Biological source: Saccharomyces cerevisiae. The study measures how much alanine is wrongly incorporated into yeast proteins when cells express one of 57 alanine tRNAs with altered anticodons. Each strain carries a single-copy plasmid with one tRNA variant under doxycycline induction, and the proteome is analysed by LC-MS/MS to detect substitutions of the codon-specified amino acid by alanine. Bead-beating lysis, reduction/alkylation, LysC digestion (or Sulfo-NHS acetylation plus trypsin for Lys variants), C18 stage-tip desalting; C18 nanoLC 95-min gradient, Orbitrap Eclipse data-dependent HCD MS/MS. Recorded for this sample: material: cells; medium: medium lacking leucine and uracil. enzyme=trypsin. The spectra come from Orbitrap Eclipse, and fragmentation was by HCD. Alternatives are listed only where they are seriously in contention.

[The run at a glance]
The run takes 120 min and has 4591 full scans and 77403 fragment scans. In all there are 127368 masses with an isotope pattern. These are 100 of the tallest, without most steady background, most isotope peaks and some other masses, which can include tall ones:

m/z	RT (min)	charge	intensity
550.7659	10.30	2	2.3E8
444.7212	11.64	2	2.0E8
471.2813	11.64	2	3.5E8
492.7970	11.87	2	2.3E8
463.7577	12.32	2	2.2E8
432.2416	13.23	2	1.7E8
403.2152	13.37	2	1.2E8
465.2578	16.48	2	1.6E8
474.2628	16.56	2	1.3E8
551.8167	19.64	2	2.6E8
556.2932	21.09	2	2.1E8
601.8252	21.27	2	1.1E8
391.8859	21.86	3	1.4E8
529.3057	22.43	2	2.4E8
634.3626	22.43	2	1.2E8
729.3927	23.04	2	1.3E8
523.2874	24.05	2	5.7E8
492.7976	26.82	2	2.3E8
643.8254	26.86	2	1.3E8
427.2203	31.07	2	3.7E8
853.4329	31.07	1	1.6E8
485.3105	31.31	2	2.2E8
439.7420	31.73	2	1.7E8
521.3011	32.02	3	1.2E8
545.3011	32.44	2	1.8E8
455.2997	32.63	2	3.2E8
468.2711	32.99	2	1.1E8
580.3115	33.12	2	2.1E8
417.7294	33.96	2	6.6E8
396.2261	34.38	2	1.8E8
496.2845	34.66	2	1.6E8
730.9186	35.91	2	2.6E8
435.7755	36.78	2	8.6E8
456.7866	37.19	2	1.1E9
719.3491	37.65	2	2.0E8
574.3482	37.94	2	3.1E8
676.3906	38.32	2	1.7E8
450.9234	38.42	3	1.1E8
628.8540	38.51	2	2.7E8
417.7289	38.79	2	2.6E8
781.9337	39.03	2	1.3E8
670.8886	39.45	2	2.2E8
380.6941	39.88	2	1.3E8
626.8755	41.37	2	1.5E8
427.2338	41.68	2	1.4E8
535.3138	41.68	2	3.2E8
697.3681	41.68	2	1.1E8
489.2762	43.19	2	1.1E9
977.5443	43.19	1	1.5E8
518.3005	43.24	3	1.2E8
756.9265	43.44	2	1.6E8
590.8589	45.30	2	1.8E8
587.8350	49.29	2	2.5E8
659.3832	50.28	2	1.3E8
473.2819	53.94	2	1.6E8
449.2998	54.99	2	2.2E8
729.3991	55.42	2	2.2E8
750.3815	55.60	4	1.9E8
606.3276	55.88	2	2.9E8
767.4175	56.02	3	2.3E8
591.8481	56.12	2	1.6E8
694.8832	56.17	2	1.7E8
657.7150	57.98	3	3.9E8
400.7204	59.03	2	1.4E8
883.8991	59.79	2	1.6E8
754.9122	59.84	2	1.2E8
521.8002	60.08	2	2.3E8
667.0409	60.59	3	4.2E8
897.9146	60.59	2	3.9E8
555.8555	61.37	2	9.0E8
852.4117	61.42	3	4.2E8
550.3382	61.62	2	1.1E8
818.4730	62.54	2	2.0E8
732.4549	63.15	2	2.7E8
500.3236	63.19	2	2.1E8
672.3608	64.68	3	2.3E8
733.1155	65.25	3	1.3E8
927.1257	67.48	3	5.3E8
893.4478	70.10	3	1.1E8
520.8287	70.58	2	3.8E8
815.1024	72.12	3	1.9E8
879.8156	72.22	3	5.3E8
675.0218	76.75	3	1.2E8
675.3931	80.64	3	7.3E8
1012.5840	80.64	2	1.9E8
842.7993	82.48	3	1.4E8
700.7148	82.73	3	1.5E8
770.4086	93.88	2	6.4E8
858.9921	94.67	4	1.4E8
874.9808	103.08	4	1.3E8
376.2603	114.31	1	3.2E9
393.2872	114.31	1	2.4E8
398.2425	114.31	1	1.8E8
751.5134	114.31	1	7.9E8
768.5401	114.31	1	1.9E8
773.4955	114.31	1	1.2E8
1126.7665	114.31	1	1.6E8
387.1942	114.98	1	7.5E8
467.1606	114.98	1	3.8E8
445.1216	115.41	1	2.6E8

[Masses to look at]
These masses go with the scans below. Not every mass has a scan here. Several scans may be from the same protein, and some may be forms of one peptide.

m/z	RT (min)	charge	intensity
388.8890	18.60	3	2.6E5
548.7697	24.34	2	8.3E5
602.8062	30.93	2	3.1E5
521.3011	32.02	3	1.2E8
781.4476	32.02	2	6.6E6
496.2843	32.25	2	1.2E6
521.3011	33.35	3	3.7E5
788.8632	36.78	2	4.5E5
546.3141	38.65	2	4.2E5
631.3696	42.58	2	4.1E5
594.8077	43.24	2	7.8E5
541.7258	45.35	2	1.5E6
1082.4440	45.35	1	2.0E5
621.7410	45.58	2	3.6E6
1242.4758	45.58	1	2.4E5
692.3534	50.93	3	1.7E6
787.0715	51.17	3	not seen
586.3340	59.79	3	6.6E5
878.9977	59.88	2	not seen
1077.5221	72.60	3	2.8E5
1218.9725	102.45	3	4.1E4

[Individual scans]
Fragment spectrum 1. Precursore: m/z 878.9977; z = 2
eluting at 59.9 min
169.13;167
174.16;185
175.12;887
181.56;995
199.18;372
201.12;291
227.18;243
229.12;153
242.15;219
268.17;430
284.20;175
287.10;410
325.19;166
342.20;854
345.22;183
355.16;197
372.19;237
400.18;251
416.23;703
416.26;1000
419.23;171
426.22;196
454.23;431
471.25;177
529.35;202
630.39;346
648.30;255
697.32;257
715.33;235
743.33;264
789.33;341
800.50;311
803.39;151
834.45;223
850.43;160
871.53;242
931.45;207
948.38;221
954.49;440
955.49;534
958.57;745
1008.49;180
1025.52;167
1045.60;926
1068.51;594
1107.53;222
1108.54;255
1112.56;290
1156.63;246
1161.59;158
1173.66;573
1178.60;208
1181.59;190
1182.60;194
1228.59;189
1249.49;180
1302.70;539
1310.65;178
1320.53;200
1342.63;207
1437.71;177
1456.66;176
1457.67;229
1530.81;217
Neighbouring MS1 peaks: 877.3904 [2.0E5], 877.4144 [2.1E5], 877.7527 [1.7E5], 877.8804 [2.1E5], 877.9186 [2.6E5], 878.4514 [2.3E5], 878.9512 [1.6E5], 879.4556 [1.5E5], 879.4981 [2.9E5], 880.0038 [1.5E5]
Peak labels: 175.12 -> y1 +R | 345.22 -> y2 +K[Acetyl] | 416.26 -> y3 +A | 529.35 -> y4 +L | 630.39 -> y5 +T | 800.50 -> y6 +K[Acetyl] | 871.53 -> y7 +A | 958.57 -> y8 +S | 1045.60 -> y9 +S | 1173.66 -> y10 +Q | 1302.70 -> y11 +E | 1530.81 -> y13 +DL | 227.18 -> b2 +LL | 342.20 -> b3 +D | 1156.63 -> y10-NH3 | 199.18 -> a2
Candidates:
#1 LLDLEQSSAK[Acetyl]TLAK[Acetyl]R (confidence 90%)
Source protein: Protein CASP (COY1, P34237)

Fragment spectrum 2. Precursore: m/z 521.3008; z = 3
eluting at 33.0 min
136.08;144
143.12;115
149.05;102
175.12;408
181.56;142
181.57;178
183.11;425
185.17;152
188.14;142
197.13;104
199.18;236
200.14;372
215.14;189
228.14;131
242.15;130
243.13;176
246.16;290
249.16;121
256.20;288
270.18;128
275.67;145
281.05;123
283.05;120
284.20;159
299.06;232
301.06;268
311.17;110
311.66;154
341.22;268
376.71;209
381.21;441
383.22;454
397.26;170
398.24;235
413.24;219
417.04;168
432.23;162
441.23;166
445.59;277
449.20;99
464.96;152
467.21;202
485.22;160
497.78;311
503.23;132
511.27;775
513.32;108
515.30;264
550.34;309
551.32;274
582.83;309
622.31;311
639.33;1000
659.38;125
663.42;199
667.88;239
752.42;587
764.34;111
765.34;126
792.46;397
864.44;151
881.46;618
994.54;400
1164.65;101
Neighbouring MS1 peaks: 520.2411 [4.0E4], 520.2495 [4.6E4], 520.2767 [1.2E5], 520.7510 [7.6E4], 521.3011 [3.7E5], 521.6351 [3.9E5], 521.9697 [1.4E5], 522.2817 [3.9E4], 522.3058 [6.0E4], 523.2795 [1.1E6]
Peak labels: 175.12 -> y1 +R | 246.16 -> y2 +A | 383.22 -> y3 +H | 511.27 -> y4 +Q | 639.33 -> y5 +Q | 752.42 -> y6 +I | 376.71 -> y6 2+ | 881.46 -> y7 +E | 441.23 -> y7 2+ | 994.54 -> y8 +L | 497.78 -> y8 2+ | 1164.65 -> y9 +K[Acetyl] | 582.83 -> y9 2+ | 667.88 -> y10 2+ +K[Acetyl] | 445.59 -> y10 3+ | 228.14 -> b2 +QV | 398.24 -> b3 +K[Acetyl] | 341.22 -> b5 2+ +K[Acetyl]L | 622.31 -> y5-NH3 | 311.66 -> y5-NH3 2+ | 864.44 -> y7-NH3 | 432.23 -> y7-H2O 2+ | 381.21 -> b3-NH3 | 550.34 -> b4-H2O | 551.32 -> b4-NH3 | 275.67 -> b4-H2O 2+ | 663.42 -> b5-H2O | 792.46 -> b6-H2O | 200.14 -> a2 | 515.30 -> parent-H2O 3+ | 215.14 -> int(LE-CO) | 242.15 -> int(IQ) | 243.13 -> int(LE) | 256.20 -> int(K[Acetyl]L-CO) | 270.18 -> int(VK[Acetyl]) | 284.20 -> int(K[Acetyl]L) | 413.24 -> int(K[Acetyl]LE) | 143.12 -> imm(K(ac))
Candidates:
#1 QVK[Acetyl]K[Acetyl]LEIQQHAR (confidence 90%)
Source protein: Large ribosomal subunit protein eL43A (RPL43A, P0CX25)

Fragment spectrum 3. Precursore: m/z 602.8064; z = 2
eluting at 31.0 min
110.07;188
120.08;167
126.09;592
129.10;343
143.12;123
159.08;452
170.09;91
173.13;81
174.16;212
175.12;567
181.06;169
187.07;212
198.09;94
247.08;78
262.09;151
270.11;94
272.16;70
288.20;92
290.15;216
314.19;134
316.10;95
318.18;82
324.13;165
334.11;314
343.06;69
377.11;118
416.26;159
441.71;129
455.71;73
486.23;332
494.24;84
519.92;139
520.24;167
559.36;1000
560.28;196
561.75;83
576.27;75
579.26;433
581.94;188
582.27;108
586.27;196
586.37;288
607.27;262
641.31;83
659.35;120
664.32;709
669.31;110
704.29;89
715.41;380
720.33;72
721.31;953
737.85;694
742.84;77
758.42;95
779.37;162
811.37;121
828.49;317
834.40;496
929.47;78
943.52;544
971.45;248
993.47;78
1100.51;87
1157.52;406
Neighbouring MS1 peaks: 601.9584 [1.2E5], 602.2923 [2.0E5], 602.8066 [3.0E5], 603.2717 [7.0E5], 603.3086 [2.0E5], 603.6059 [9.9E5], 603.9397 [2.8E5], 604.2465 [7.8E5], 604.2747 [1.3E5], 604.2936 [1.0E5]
Peak labels: 175.12 -> y1 +R | 288.20 -> y2 +L | 416.26 -> y3 +Q | 586.37 -> y4 +K[Acetyl] | 715.41 -> y5 +E | 828.49 -> y6 +L | 943.52 -> y7 +D | 262.09 -> b2 +NM[Oxidation] | 377.11 -> b3 +D | 198.09 -> b2-CH4SO | 126.09 -> imm(K(ac)-NH3) | 143.12 -> imm(K(ac))
Candidates:
#1 NM[Oxidation]DLEK[Acetyl]QLR (confidence 99%)
Source protein: Protein CASP (COY1, P34237)

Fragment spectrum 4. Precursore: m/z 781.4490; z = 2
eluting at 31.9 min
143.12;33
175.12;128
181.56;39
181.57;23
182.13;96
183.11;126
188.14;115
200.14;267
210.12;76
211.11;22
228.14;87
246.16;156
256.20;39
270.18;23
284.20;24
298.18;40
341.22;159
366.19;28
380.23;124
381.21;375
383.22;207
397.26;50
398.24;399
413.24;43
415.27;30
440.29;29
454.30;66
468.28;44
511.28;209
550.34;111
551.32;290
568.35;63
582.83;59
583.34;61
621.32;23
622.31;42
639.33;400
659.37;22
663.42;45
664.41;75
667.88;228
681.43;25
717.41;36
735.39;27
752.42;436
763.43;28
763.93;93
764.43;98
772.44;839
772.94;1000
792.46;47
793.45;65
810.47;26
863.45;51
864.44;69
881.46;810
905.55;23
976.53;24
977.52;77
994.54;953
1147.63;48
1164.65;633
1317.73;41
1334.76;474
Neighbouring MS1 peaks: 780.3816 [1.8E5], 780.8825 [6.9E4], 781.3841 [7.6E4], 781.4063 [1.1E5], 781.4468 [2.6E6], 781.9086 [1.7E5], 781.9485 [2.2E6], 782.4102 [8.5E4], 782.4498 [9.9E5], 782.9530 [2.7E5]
The same neutral mass as scan 2, at another charge. Recurring here: that scan's y4, y5, y6, y7, y8, y9, y9 2+ and y10 2+.
Peak labels: 175.12 -> y1 +R | 246.16 -> y2 +A | 383.22 -> y3 +H | 511.28 -> y4 +Q | 639.33 -> y5 +Q | 752.42 -> y6 +I | 881.46 -> y7 +E | 994.54 -> y8 +L | 1164.65 -> y9 +K[Acetyl] | 582.83 -> y9 2+ | 1334.76 -> y10 +K[Acetyl] | 667.88 -> y10 2+ | 717.41 -> y11 2+ +V | 228.14 -> b2 +QV | 398.24 -> b3 +K[Acetyl] | 568.35 -> b4 +K[Acetyl] | 681.43 -> b5 +L | 810.47 -> b6 +E | 366.19 -> y3-NH3 | 622.31 -> y5-NH3 | 735.39 -> y6-NH3 | 863.45 -> y7-H2O | 864.44 -> y7-NH3 | 976.53 -> y8-H2O | 977.52 -> y8-NH3 | 1147.63 -> y9-NH3 | 1317.73 -> y10-NH3 | 659.37 -> y10-NH3 2+ | 210.12 -> b2-H2O | 211.11 -> b2-NH3 | 380.23 -> b3-H2O | 381.21 -> b3-NH3 | 550.34 -> b4-H2O | 551.32 -> b4-NH3 | 663.42 -> b5-H2O | 664.41 -> b5-NH3 | 792.46 -> b6-H2O | 793.45 -> b6-NH3 | 905.55 -> b7-H2O | 200.14 -> a2 | 772.44 -> parent-H2O 2+ | 772.94 -> parent-NH3 2+ | 256.20 -> int(K[Acetyl]L-CO) | 270.18 -> int(VK[Acetyl]) | 284.20 -> int(K[Acetyl]L) | 341.22 -> int(K[Acetyl]K[Acetyl]) | 413.24 -> int(K[Acetyl]LE) | 440.29 -> int(VK[Acetyl]K[Acetyl]) | 454.30 -> int(K[Acetyl]K[Acetyl]L) | 143.12 -> imm(K(ac))
Candidates:
#1 QVK[Acetyl]K[Acetyl]LEIQQHAR (confidence 90%)
Source protein: Large ribosomal subunit protein eL43A (RPL43A, P0CX25)

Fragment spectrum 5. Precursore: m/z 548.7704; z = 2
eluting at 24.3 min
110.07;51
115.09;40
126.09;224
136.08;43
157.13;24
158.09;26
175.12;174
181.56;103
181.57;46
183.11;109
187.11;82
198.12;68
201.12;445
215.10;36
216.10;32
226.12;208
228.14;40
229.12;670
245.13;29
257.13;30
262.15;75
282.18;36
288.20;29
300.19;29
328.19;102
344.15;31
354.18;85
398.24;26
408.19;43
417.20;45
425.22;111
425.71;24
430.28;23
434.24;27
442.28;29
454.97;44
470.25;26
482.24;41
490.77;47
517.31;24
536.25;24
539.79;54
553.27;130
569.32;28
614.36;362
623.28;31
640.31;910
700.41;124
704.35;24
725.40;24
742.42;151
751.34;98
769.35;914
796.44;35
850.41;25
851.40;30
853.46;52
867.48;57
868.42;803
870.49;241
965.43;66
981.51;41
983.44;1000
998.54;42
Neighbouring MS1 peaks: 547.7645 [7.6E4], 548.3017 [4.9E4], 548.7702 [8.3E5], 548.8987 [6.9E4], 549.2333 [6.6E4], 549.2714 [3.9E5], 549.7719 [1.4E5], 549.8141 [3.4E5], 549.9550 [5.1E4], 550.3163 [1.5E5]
Peak labels: 175.12 -> y1 +R | 262.15 -> y2 +S | 425.22 -> y3 +Y | 553.27 -> y4 +Q | 640.31 -> y5 +S | 769.35 -> y6 +E | 868.42 -> y7 +V | 983.44 -> y8 +D | 229.12 -> b2 +ID | 328.19 -> b3 +V | 158.09 -> y1-NH3 | 245.13 -> y2-NH3 | 408.19 -> y3-NH3 | 536.25 -> y4-NH3 | 623.28 -> y5-NH3 | 751.34 -> y6-H2O | 850.41 -> y7-H2O | 425.71 -> y7-H2O 2+ | 965.43 -> y8-H2O | 201.12 -> a2 | 300.19 -> a3 | 187.11 -> int(DV-CO) | 215.10 -> int(DV) | 216.10 -> int(SQ) | 344.15 -> int(DVE) | 136.08 -> imm(Y)
Candidates:
#1 IDVESQYSR (confidence 99%)
Source protein: Protein CASP (COY1, P34237)

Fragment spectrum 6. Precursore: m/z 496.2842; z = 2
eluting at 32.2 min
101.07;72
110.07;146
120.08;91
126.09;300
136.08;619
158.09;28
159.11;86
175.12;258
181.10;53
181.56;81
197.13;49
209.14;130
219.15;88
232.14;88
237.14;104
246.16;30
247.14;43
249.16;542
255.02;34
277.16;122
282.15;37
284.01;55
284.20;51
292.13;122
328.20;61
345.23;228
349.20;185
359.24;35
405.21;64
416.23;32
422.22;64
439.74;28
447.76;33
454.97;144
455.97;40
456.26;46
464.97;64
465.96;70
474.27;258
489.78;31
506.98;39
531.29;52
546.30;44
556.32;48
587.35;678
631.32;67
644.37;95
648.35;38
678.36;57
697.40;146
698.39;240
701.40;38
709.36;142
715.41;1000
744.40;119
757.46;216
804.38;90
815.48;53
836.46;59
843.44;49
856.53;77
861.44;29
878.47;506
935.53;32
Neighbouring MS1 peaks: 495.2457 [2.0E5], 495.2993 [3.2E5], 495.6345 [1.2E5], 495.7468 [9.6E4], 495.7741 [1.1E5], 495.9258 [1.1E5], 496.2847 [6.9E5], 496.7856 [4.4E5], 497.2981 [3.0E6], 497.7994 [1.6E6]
Peak labels: 175.12 -> y1 +R | 345.23 -> y2 +K[Acetyl] | 474.27 -> y3 +E | 587.35 -> y4 +L | 715.41 -> y5 +Q | 878.47 -> y6 +Y | 439.74 -> y6 2+ | 277.16 -> b2 +IY | 405.21 -> b3 +Q | 158.09 -> y1-NH3 | 328.20 -> y2-NH3 | 456.26 -> y3-H2O | 697.40 -> y5-H2O | 698.39 -> y5-NH3 | 349.20 -> y5-H2O 2+ | 861.44 -> y6-NH3 | 249.16 -> a2 | 292.13 -> int(YQ) | 101.07 -> imm(Q) | 126.09 -> imm(K(ac)-NH3) | 136.08 -> imm(Y)
Candidates:
#1 IYQLEK[Acetyl]R (confidence 99%)
Source protein: Protein CASP (COY1, P34237)

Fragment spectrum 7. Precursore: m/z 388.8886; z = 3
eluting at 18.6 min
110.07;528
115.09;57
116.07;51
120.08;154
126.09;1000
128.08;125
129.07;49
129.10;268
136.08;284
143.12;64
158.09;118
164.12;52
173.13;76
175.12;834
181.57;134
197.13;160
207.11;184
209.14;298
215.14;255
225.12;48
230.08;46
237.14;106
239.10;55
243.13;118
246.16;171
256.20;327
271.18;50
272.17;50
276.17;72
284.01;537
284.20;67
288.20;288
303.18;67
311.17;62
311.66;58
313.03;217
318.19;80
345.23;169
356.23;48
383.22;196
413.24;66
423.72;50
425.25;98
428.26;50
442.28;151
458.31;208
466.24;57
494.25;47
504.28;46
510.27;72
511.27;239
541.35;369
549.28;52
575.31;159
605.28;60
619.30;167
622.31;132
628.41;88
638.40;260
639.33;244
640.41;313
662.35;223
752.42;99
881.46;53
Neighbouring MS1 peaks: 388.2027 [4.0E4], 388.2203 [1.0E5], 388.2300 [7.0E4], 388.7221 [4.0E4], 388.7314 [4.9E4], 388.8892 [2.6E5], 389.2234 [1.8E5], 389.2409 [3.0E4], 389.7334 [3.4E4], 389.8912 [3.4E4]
Relative to scan 2, the neutral mass is about 397.24 Da lighter. Recurring here: that scan's y1, y2, y3, y4, y5, y6 and y7.
Peak labels: 175.12 -> y1 +R | 246.16 -> y2 +A | 383.22 -> y3 +H | 511.27 -> y4 +Q | 639.33 -> y5 +Q | 752.42 -> y6 +I | 881.46 -> y7 +E | 284.20 -> b2 +K[Acetyl]L | 413.24 -> b3 +E | 158.09 -> y1-NH3 | 494.25 -> y4-NH3 | 622.31 -> y5-NH3 | 311.66 -> y5-NH3 2+ | 143.12 -> a1 | 256.20 -> a2 | 110.07 -> imm(H) | 126.09 -> imm(K(ac)-NH3)
Candidates:
#1 K[Acetyl]LEIQQHAR (confidence 99%)
Source protein: Large ribosomal subunit protein eL43A (RPL43A, P0CX25)

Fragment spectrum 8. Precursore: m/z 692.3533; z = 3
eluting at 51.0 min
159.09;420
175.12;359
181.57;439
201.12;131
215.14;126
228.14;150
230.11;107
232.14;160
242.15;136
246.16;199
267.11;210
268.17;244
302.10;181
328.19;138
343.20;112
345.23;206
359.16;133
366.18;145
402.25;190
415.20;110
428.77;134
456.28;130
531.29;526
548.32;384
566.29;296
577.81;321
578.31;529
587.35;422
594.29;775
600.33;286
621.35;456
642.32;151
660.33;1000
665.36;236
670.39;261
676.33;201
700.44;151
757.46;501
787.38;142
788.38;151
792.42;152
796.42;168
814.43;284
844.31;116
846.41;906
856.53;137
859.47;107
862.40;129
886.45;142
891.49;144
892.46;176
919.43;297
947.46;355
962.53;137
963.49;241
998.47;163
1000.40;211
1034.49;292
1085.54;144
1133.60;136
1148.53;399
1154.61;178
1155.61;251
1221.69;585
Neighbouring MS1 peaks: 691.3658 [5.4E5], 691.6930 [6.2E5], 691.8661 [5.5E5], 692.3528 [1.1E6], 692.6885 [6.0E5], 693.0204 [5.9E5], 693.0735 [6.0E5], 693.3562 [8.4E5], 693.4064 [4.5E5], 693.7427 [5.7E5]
Peak labels: 175.12 -> y1 +R | 232.14 -> y2 +G | 402.25 -> y3 +K[Acetyl] | 531.29 -> y4 +E | 660.33 -> y5 +E | 846.41 -> y6 +W | 947.46 -> y7 +T | 1034.49 -> y8 +S | 1148.53 -> y9 +N | 215.14 -> b2 +LT | 456.28 -> b4 +AK[Acetyl] | 343.20 -> b6 2+ +TQ | 814.43 -> b7 +E | 642.32 -> y5-H2O | 415.20 -> y6-NH3 2+ | 268.17 -> b3-H2O | 796.42 -> b7-H2O | 359.16 -> int(TQE) | 159.09 -> imm(W)
Candidates:
#1 LTAK[Acetyl]TQEINSTWEEK[Acetyl]GR (confidence 90%)
Source protein: Protein CASP (COY1, P34237)

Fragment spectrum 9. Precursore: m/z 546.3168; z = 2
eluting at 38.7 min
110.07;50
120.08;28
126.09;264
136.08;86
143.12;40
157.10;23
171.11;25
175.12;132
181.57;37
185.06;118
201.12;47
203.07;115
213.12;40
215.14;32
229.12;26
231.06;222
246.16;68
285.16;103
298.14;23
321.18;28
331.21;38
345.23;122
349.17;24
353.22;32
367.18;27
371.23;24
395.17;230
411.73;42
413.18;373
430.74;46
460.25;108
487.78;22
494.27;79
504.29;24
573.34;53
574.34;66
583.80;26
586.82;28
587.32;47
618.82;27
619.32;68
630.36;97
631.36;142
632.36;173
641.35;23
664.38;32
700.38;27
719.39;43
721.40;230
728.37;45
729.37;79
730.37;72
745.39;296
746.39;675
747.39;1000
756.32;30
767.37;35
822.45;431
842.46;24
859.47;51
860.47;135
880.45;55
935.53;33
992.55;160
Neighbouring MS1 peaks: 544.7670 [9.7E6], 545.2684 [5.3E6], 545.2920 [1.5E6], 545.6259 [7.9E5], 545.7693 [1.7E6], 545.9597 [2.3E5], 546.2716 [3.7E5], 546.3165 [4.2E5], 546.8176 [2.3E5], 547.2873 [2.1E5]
Peak labels: 175.12 -> y1 +R | 331.21 -> y3 +GV | 494.27 -> y4 +Y | 664.38 -> y5 +K[Acetyl] | 721.40 -> y6 +G | 822.45 -> y7 +T | 411.73 -> y7 2+ | 935.53 -> y8 +I | 992.55 -> y9 +G | 157.10 -> b2 +VG | 371.23 -> b4 +IT | 487.78 -> y9-H2O 2+ | 353.22 -> b4-H2O | 126.09 -> imm(K(ac)-NH3) | 136.08 -> imm(Y) | 143.12 -> imm(K(ac))
Candidates:
#1 VGITGK[Acetyl]YGVR (confidence 99%)
Source protein: Large ribosomal subunit protein eL43A (RPL43A, P0CX25)

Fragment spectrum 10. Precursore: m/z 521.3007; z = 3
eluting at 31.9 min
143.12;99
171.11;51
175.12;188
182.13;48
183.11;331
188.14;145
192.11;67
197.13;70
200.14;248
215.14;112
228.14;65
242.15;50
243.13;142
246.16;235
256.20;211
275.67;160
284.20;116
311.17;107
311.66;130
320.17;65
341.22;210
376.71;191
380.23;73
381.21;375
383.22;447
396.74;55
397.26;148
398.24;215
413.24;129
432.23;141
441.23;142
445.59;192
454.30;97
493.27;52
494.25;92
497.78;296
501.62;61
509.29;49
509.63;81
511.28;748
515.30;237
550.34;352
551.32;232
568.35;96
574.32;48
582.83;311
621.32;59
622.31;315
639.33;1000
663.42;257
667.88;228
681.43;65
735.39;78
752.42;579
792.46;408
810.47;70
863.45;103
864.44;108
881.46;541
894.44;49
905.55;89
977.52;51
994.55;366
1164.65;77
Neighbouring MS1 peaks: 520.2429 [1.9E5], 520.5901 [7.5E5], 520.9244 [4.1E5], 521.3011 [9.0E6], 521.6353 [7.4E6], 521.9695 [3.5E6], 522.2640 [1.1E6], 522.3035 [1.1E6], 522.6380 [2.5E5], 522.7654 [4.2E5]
The same precursor as scan 2. Shared peaks include scan 2's y7, y7 2+, y8, y8 2+, y9, y9 2+, y10 2+ and y10 3+.
Peak labels: 175.12 -> y1 +R | 246.16 -> y2 +A | 383.22 -> y3 +H | 192.11 -> y3 2+ | 511.28 -> y4 +Q | 639.33 -> y5 +Q | 320.17 -> y5 2+ | 752.42 -> y6 +I | 376.71 -> y6 2+ | 881.46 -> y7 +E | 441.23 -> y7 2+ | 994.55 -> y8 +L | 497.78 -> y8 2+ | 1164.65 -> y9 +K[Acetyl] | 582.83 -> y9 2+ | 667.88 -> y10 2+ +K[Acetyl] | 445.59 -> y10 3+ | 228.14 -> b2 +QV | 398.24 -> b3 +K[Acetyl] | 568.35 -> b4 +K[Acetyl] | 681.43 -> b5 +L | 341.22 -> b5 2+ | 810.47 -> b6 +E | 493.27 -> y4-H2O | 494.25 -> y4-NH3 | 622.31 -> y5-NH3 | 311.66 -> y5-NH3 2+ | 735.39 -> y6-NH3 | 863.45 -> y7-H2O | 864.44 -> y7-NH3 | 432.23 -> y7-H2O 2+ | 977.52 -> y8-NH3 | 574.32 -> y9-NH3 2+ | 380.23 -> b3-H2O | 381.21 -> b3-NH3 | 550.34 -> b4-H2O | 551.32 -> b4-NH3 | 275.67 -> b4-H2O 2+ | 663.42 -> b5-H2O | 792.46 -> b6-H2O | 396.74 -> b6-H2O 2+ | 905.55 -> b7-H2O | 200.14 -> a2 | 515.30 -> parent-H2O 3+ | 215.14 -> int(LE-CO) | 242.15 -> int(IQ) | 243.13 -> int(LE) | 256.20 -> int(K[Acetyl]L-CO) | 284.20 -> int(K[Acetyl]L) | 413.24 -> int(K[Acetyl]LE) | 454.30 -> int(K[Acetyl]K[Acetyl]L) | 143.12 -> imm(K(ac))
Candidates:
#1 QVK[Acetyl]K[Acetyl]LEIQQHAR (confidence 90%)
Source protein: Large ribosomal subunit protein eL43A (RPL43A, P0CX25)

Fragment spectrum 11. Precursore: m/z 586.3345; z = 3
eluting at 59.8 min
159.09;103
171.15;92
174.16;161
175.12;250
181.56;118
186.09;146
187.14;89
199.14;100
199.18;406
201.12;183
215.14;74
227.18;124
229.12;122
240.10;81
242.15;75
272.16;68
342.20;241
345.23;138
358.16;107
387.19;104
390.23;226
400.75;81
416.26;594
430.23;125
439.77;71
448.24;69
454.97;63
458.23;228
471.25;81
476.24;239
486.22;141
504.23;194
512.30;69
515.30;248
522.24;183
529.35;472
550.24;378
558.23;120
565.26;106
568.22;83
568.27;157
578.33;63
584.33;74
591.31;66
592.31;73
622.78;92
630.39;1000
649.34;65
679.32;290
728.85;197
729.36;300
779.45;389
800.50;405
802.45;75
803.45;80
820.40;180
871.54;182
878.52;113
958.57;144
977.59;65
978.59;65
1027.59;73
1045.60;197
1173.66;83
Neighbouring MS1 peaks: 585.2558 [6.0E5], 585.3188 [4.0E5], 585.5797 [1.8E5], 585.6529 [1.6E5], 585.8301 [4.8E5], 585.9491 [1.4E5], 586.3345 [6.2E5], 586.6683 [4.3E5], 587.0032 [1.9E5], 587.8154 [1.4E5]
The same neutral mass as scan 1, in a different charge state and at about the same time. Shared peaks include scan 1's y3, y4, y5, y6, y7, y8, y9 and y10.
Peak labels: 175.12 -> y1 +R | 345.23 -> y2 +K[Acetyl] | 416.26 -> y3 +A | 529.35 -> y4 +L | 630.39 -> y5 +T | 800.50 -> y6 +K[Acetyl] | 400.75 -> y6 2+ | 871.54 -> y7 +A | 958.57 -> y8 +S | 1045.60 -> y9 +S | 1173.66 -> y10 +Q | 227.18 -> b2 +LL | 342.20 -> b3 +D | 584.33 -> b5 +LE | 1027.59 -> y9-H2O | 578.33 -> y10-H2O 2+ | 199.18 -> a2 | 187.14 -> int(TL-CO) | 201.12 -> int(LD-CO) | 215.14 -> int(TL) | 229.12 -> int(LD) | 242.15 -> int(AK[Acetyl]) | 272.16 -> int(K[Acetyl]T) | 358.16 -> int(DLE) | 430.23 -> int(SAK[Acetyl]T) | 458.23 -> int(LEQS) | 471.25 -> int(LDLE) | 486.22 -> int(DLEQ)
Candidates:
#1 LLDLEQSSAK[Acetyl]TLAK[Acetyl]R (confidence 90%)
Source protein: Protein CASP (COY1, P34237)

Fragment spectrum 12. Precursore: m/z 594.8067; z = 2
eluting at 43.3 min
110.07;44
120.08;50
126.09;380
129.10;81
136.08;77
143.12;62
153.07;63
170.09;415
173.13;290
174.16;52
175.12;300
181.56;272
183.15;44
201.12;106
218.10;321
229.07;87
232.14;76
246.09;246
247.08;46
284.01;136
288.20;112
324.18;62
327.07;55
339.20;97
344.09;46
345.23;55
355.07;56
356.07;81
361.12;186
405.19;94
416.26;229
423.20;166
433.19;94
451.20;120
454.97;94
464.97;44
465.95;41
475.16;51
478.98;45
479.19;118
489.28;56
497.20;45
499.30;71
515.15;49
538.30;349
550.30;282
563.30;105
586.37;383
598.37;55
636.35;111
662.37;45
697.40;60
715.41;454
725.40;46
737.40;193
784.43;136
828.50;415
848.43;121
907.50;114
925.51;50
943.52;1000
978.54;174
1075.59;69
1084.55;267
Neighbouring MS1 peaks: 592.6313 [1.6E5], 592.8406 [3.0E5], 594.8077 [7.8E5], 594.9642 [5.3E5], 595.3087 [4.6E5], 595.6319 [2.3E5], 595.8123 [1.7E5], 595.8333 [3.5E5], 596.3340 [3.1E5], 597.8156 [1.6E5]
Compared with scan 3, the neutral mass is about 16.00 Da lighter. The peaks in common include scan 3's y1, y2, y3, y4, y5, y6 and y7. Moved by the same mass: scan 3's b2 to 246.09, b3 to 361.12.
Peak labels: 175.12 -> y1 +R | 288.20 -> y2 +L | 416.26 -> y3 +Q | 586.37 -> y4 +K[Acetyl] | 715.41 -> y5 +E | 828.50 -> y6 +L | 943.52 -> y7 +D | 246.09 -> b2 +NM | 361.12 -> b3 +D | 697.40 -> y5-H2O | 925.51 -> y7-H2O | 229.07 -> b2-NH3 | 344.09 -> b3-NH3 | 218.10 -> a2 | 247.08 -> int(MD) | 126.09 -> imm(K(ac)-NH3) | 143.12 -> imm(K(ac))
Candidates:
#1 NMDLEK[Acetyl]QLR (confidence 99%)
Source protein: Protein CASP (COY1, P34237)

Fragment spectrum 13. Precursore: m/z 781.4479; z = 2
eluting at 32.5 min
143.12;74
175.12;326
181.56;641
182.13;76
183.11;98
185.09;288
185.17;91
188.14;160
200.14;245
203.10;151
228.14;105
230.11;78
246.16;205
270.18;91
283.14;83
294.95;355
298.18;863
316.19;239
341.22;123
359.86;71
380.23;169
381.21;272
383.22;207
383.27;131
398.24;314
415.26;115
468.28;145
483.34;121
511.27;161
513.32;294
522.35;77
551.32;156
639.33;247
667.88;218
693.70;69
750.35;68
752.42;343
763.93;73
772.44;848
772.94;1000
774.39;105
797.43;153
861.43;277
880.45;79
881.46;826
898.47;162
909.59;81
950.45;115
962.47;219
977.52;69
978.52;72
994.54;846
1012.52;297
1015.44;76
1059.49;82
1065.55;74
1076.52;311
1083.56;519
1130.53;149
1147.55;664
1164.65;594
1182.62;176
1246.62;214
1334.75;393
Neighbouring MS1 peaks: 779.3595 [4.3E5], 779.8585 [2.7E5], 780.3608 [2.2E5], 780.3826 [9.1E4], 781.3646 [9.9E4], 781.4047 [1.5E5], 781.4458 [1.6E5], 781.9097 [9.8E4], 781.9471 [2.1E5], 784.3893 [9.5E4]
The same neutral mass as scan 2, in a different charge state. Shared peaks include that scan's y3, y4, y5, y6, y7, y8, y9 and y10 2+.
Peak labels: 175.12 -> y1 +R | 246.16 -> y2 +A | 383.22 -> y3 +H | 511.27 -> y4 +Q | 639.33 -> y5 +Q | 752.42 -> y6 +I | 881.46 -> y7 +E | 994.54 -> y8 +L | 1164.65 -> y9 +K[Acetyl] | 1334.75 -> y10 +K[Acetyl] | 667.88 -> y10 2+ | 228.14 -> b2 +QV | 398.24 -> b3 +K[Acetyl] | 977.52 -> y8-NH3 | 380.23 -> b3-H2O | 381.21 -> b3-NH3 | 551.32 -> b4-NH3 | 200.14 -> a2 | 772.44 -> parent-H2O 2+ | 772.94 -> parent-NH3 2+ | 270.18 -> int(VK[Acetyl]) | 341.22 -> int(K[Acetyl]K[Acetyl]) | 143.12 -> imm(K(ac)) | 978.52 -> y8-NH3 isotope
Candidates:
#1 QVK[Acetyl]K[Acetyl]LEIQQHAR (confidence 90%)
Source protein: Large ribosomal subunit protein eL43A (RPL43A, P0CX25)

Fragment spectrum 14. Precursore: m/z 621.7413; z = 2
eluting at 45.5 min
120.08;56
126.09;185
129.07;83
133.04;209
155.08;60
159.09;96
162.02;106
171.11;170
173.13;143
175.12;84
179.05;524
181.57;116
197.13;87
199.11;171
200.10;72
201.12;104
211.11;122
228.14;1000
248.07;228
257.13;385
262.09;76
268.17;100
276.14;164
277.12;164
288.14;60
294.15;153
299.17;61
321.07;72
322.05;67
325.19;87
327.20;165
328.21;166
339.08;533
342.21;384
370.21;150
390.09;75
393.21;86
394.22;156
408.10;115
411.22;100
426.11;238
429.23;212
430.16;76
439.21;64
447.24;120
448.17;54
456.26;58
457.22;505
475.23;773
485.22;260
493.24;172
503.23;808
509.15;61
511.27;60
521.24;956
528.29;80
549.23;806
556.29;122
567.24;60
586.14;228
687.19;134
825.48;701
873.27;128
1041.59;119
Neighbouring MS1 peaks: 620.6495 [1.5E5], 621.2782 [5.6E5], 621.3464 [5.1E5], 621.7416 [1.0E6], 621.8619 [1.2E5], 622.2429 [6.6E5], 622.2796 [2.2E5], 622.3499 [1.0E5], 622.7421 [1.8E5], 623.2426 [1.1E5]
Peak labels: 179.05 -> y1 +C[Carbamidomethyl] | 339.08 -> y2 +C[Carbamidomethyl] | 426.11 -> y3 +S | 586.14 -> y4 +C[Carbamidomethyl] | 687.19 -> y5 +T | 873.27 -> y6 +W | 129.07 -> b2 +GA | 200.10 -> b3 +A | 257.13 -> b4 +G | 370.21 -> b5 +I | 556.29 -> b6 +W | 321.07 -> y2-H2O | 408.10 -> y3-H2O | 342.21 -> a5 | 528.29 -> a6 | 430.16 -> int(WTC[Carbamidomethyl]-H2O) | 448.17 -> int(WTC[Carbamidomethyl]) | 509.15 -> int(TC[Carbamidomethyl]SC[Carbamidomethyl]) | 133.04 -> imm(C(cam)) | 159.09 -> imm(W)
Candidates:
#1 GAAGIWTC[Carbamidomethyl]SC[Carbamidomethyl]C[Carbamidomethyl] (confidence 99%)
Source protein: Large ribosomal subunit protein eL43A (RPL43A, P0CX25)

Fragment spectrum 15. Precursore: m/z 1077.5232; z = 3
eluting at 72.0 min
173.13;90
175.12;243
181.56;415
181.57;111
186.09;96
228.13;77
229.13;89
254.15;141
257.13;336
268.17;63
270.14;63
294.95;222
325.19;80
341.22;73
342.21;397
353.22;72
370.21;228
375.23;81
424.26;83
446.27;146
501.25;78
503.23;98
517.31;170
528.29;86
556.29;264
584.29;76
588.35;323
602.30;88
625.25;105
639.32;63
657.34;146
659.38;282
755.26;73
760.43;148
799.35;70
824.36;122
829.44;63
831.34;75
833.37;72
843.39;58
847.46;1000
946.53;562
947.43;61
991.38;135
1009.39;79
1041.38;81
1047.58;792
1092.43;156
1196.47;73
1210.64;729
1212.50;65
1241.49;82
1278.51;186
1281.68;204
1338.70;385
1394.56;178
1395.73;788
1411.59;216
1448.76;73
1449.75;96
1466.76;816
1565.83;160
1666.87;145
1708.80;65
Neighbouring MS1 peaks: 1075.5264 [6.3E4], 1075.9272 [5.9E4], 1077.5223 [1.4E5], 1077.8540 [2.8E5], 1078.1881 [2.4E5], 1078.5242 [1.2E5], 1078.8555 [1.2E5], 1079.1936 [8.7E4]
Compared with scan 14, this peptide measures about 1988.08 Da heavier. Recurring here: scan 14's b4, b5 and b6.
Peak labels: 175.12 -> y1 +R | 375.23 -> y3 +TV | 446.27 -> y4 +A | 517.31 -> y5 +A | 588.35 -> y6 +A | 659.38 -> y7 +A | 760.43 -> y8 +T | 847.46 -> y9 +S | 946.53 -> y10 +V | 1047.58 -> y11 +T | 1210.64 -> y12 +Y | 1281.68 -> y13 +A | 1338.70 -> y14 +G | 1395.73 -> y15 +G | 1466.76 -> y16 +A | 1565.83 -> y17 +V | 1666.87 -> y18 +T | 257.13 -> b4 | 370.21 -> b5 +I | 556.29 -> b6 +W | 657.34 -> b7 +T | 1394.56 -> b12 | 833.37 -> b14 2+ +K[Acetyl]T | 1448.76 -> y16-H2O | 639.32 -> b7-H2O | 799.35 -> b8-H2O | 824.36 -> b14-H2O 2+ | 229.13 -> a4 | 342.21 -> a5 | 528.29 -> a6 | 186.09 -> int(AGG) | 228.13 -> int(VAG) | 341.22 -> int(K[Acetyl]K[Acetyl]) | 501.25 -> int(C[Carbamidomethyl]K[Acetyl]K[Acetyl]) | 602.30 -> int(C[Carbamidomethyl]K[Acetyl]K[Acetyl]T) | 1449.75 -> y16-H2O isotope
Candidates:
#1 GAAGIWTC[Carbamidomethyl]SC[Carbamidomethyl]C[Carbamidomethyl]K[Acetyl]K[Acetyl]TVAGGAYTVSTAAAATVR (confidence 90%)
Source protein: Large ribosomal subunit protein eL43A (RPL43A, P0CX25)

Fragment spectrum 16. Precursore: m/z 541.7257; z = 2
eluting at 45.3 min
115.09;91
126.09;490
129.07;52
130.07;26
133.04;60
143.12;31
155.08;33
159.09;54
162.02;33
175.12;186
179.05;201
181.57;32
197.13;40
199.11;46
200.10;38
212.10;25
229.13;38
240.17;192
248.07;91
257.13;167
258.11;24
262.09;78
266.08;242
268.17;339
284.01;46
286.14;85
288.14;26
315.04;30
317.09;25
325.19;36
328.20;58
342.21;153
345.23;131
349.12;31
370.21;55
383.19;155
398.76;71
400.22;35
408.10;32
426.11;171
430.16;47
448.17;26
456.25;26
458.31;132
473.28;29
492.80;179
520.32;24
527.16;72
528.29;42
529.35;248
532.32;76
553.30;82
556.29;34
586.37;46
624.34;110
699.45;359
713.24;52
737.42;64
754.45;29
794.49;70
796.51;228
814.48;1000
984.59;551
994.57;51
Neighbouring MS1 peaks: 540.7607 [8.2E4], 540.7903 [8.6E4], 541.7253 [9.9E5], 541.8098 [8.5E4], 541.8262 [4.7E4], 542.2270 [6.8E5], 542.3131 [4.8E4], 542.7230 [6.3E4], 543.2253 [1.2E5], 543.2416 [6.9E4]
Compared with scan 14, this peptide measures about 160.03 Da lighter. Recurring here: scan 14's b2, b3, b4, b5, b6 and y1. Moved by the same mass: scan 14's y3 to 266.08 (y2 here), y4 to 426.11 (y3 here), y5 to 527.16 (y4 here), y6 to 713.24 (y5 here).
Peak labels: 179.05 -> y1 +C[Carbamidomethyl] | 266.08 -> y2 +S | 426.11 -> y3 +C[Carbamidomethyl] | 527.16 -> y4 +T | 713.24 -> y5 +W | 129.07 -> b2 +GA | 200.10 -> b3 +A | 257.13 -> b4 +G | 370.21 -> b5 +I | 556.29 -> b6 +W | 248.07 -> y2-H2O | 408.10 -> y3-H2O | 229.13 -> a4 | 342.21 -> a5 | 528.29 -> a6 | 133.04 -> imm(C(cam)) | 159.09 -> imm(W)
Candidates:
#1 GAAGIWTC[Carbamidomethyl]SC[Carbamidomethyl] (confidence 99%)
Source protein: Large ribosomal subunit protein eL43A (RPL43A, P0CX25)

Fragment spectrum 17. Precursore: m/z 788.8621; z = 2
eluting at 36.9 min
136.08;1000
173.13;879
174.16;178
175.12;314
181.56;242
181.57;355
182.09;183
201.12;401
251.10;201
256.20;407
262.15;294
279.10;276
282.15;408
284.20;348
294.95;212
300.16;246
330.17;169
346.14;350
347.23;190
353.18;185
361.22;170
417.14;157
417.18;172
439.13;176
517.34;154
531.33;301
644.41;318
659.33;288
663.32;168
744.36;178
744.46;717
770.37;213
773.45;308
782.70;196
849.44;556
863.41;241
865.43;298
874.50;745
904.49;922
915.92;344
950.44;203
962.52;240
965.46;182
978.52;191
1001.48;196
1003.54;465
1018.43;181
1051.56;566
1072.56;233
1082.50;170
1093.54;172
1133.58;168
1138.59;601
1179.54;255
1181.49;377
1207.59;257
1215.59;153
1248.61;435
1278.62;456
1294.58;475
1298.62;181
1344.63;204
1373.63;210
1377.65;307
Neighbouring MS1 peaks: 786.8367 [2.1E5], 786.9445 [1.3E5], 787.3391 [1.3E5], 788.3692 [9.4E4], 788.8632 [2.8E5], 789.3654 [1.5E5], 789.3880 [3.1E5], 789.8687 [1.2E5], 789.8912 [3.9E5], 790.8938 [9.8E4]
Peak labels: 347.23 -> y3 +TVK | 517.34 -> y4 +K[Acetyl] | 744.46 -> y6 +GK[Acetyl] | 904.49 -> y7 +C[Carbamidomethyl] | 1051.56 -> y8 +F | 1138.59 -> y9 +S | 1298.62 -> y10 +C[Carbamidomethyl] | 279.10 -> b2 +YD | 439.13 -> b3 +C[Carbamidomethyl] | 251.10 -> a2 | 136.08 -> imm(Y)
Candidates:
#1 YDC[Carbamidomethyl]SFC[Carbamidomethyl]GK[Acetyl]K[Acetyl]TVK (confidence 85%)
Source protein: Large ribosomal subunit protein eL43A (RPL43A, P0CX25)

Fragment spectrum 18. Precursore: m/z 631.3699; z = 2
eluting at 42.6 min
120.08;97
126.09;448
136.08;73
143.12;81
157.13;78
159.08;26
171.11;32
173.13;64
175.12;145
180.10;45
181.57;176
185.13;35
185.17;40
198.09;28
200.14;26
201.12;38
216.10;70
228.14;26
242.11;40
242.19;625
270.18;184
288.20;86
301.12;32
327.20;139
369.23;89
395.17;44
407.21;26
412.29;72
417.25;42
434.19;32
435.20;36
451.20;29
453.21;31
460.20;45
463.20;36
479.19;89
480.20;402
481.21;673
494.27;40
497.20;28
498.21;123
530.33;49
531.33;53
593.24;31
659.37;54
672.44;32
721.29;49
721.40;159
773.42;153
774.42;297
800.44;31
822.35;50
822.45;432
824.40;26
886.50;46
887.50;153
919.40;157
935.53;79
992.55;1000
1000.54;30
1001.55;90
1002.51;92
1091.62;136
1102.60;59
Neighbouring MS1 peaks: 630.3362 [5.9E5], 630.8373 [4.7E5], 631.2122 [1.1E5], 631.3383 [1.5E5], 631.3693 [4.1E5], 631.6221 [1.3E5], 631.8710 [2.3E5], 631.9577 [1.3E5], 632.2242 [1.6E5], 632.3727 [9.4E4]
Compared with scan 9, this peptide measures about 170.11 Da heavier. Recurring here: scan 9's y1, y4, y6, y7, y8 and y9. Moved by the same mass: that scan's b2 to 327.20 (b3 here).
Peak labels: 175.12 -> y1 +R | 494.27 -> y4 +YGV | 721.40 -> y6 +GK[Acetyl] | 822.45 -> y7 +T | 935.53 -> y8 +I | 992.55 -> y9 +G | 1091.62 -> y10 +V | 270.18 -> b2 +K[Acetyl]V | 327.20 -> b3 +G | 143.12 -> a1 | 242.19 -> a2 | 159.08 -> int(TG) | 171.11 -> int(GI) | 200.14 -> int(GK[Acetyl]-CO) | 228.14 -> int(GK[Acetyl]) | 126.09 -> imm(K(ac)-NH3) | 136.08 -> imm(Y)
Candidates:
#1 K[Acetyl]VGITGK[Acetyl]YGVR (confidence 90%)
Source protein: Large ribosomal subunit protein eL43A (RPL43A, P0CX25)

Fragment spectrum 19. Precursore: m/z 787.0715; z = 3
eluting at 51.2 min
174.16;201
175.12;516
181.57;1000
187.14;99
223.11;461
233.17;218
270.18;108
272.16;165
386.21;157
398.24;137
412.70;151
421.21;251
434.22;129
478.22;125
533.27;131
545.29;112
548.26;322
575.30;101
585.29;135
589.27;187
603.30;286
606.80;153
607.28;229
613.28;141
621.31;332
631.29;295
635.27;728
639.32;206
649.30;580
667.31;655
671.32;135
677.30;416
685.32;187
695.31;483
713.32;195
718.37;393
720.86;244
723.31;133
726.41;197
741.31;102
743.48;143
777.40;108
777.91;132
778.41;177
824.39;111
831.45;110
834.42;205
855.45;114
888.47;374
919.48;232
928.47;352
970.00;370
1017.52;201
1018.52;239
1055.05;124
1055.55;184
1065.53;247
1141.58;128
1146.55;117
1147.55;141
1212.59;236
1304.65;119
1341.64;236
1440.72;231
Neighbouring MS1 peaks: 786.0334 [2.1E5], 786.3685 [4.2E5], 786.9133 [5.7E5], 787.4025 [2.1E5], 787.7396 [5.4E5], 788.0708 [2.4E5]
Peak labels: -
Candidates: unassigned

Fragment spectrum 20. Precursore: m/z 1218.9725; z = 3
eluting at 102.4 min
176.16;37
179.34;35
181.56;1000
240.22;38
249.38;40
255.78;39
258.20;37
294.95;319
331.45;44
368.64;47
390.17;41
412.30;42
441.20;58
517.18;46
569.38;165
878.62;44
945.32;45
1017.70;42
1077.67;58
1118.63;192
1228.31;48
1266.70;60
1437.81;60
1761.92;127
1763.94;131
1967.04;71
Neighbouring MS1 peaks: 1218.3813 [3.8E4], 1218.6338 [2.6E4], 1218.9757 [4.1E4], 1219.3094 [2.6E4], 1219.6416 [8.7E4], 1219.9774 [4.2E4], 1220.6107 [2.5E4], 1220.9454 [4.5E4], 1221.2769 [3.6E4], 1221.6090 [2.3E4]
Peak labels: -
Candidates: no peptide assigned

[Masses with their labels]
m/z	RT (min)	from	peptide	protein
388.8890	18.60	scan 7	K[Acetyl]LEIQQHAR	RPL43A
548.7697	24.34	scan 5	IDVESQYSR	COY1
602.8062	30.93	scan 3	NM[Oxidation]DLEK[Acetyl]QLR	COY1
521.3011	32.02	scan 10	QVK[Acetyl]K[Acetyl]LEIQQHAR	RPL43A
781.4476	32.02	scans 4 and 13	QVK[Acetyl]K[Acetyl]LEIQQHAR	RPL43A
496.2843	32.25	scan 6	IYQLEK[Acetyl]R	COY1
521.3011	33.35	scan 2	QVK[Acetyl]K[Acetyl]LEIQQHAR	RPL43A
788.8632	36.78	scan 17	YDC[Carbamidomethyl]SFC[Carbamidomethyl]GK[Acetyl]K[Acetyl]TVK	RPL43A
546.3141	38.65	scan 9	VGITGK[Acetyl]YGVR	RPL43A
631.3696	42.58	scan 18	K[Acetyl]VGITGK[Acetyl]YGVR	RPL43A
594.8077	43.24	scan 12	NMDLEK[Acetyl]QLR	COY1
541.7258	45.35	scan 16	GAAGIWTC[Carbamidomethyl]SC[Carbamidomethyl]	RPL43A
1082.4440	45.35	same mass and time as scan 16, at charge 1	GAAGIWTC[Carbamidomethyl]SC[Carbamidomethyl]	RPL43A
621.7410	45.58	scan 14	GAAGIWTC[Carbamidomethyl]SC[Carbamidomethyl]C[Carbamidomethyl]	RPL43A
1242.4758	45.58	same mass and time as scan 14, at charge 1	GAAGIWTC[Carbamidomethyl]SC[Carbamidomethyl]C[Carbamidomethyl]	RPL43A
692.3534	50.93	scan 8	LTAK[Acetyl]TQEINSTWEEK[Acetyl]GR	COY1
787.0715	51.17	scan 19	no label	-
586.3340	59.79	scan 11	LLDLEQSSAK[Acetyl]TLAK[Acetyl]R	COY1
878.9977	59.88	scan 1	LLDLEQSSAK[Acetyl]TLAK[Acetyl]R	COY1
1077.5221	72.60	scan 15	GAAGIWTC[Carbamidomethyl]SC[Carbamidomethyl]C[Carbamidomethyl]K[Acetyl]K[Acetyl]TVAGGAYTVSTAAAATVR	RPL43A
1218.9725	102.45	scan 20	no label	-

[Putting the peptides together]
- Scans 1, 3, 5, 6, 8, 11 and 12: 5 peptides of Protein CASP (COY1, P34237). These scans cover residues 147-178, 249-255, 504-512 and 559-567 of its 679 residues.
- Scans 2, 4, 7, 9, 10, 13, 14, 15, 16, 17 and 18: 8 peptides of Large ribosomal subunit protein eL43A (RPL43A, P0CX25). These scans cover residues 7-17, 25-48 and 50-80 of its 92 residues.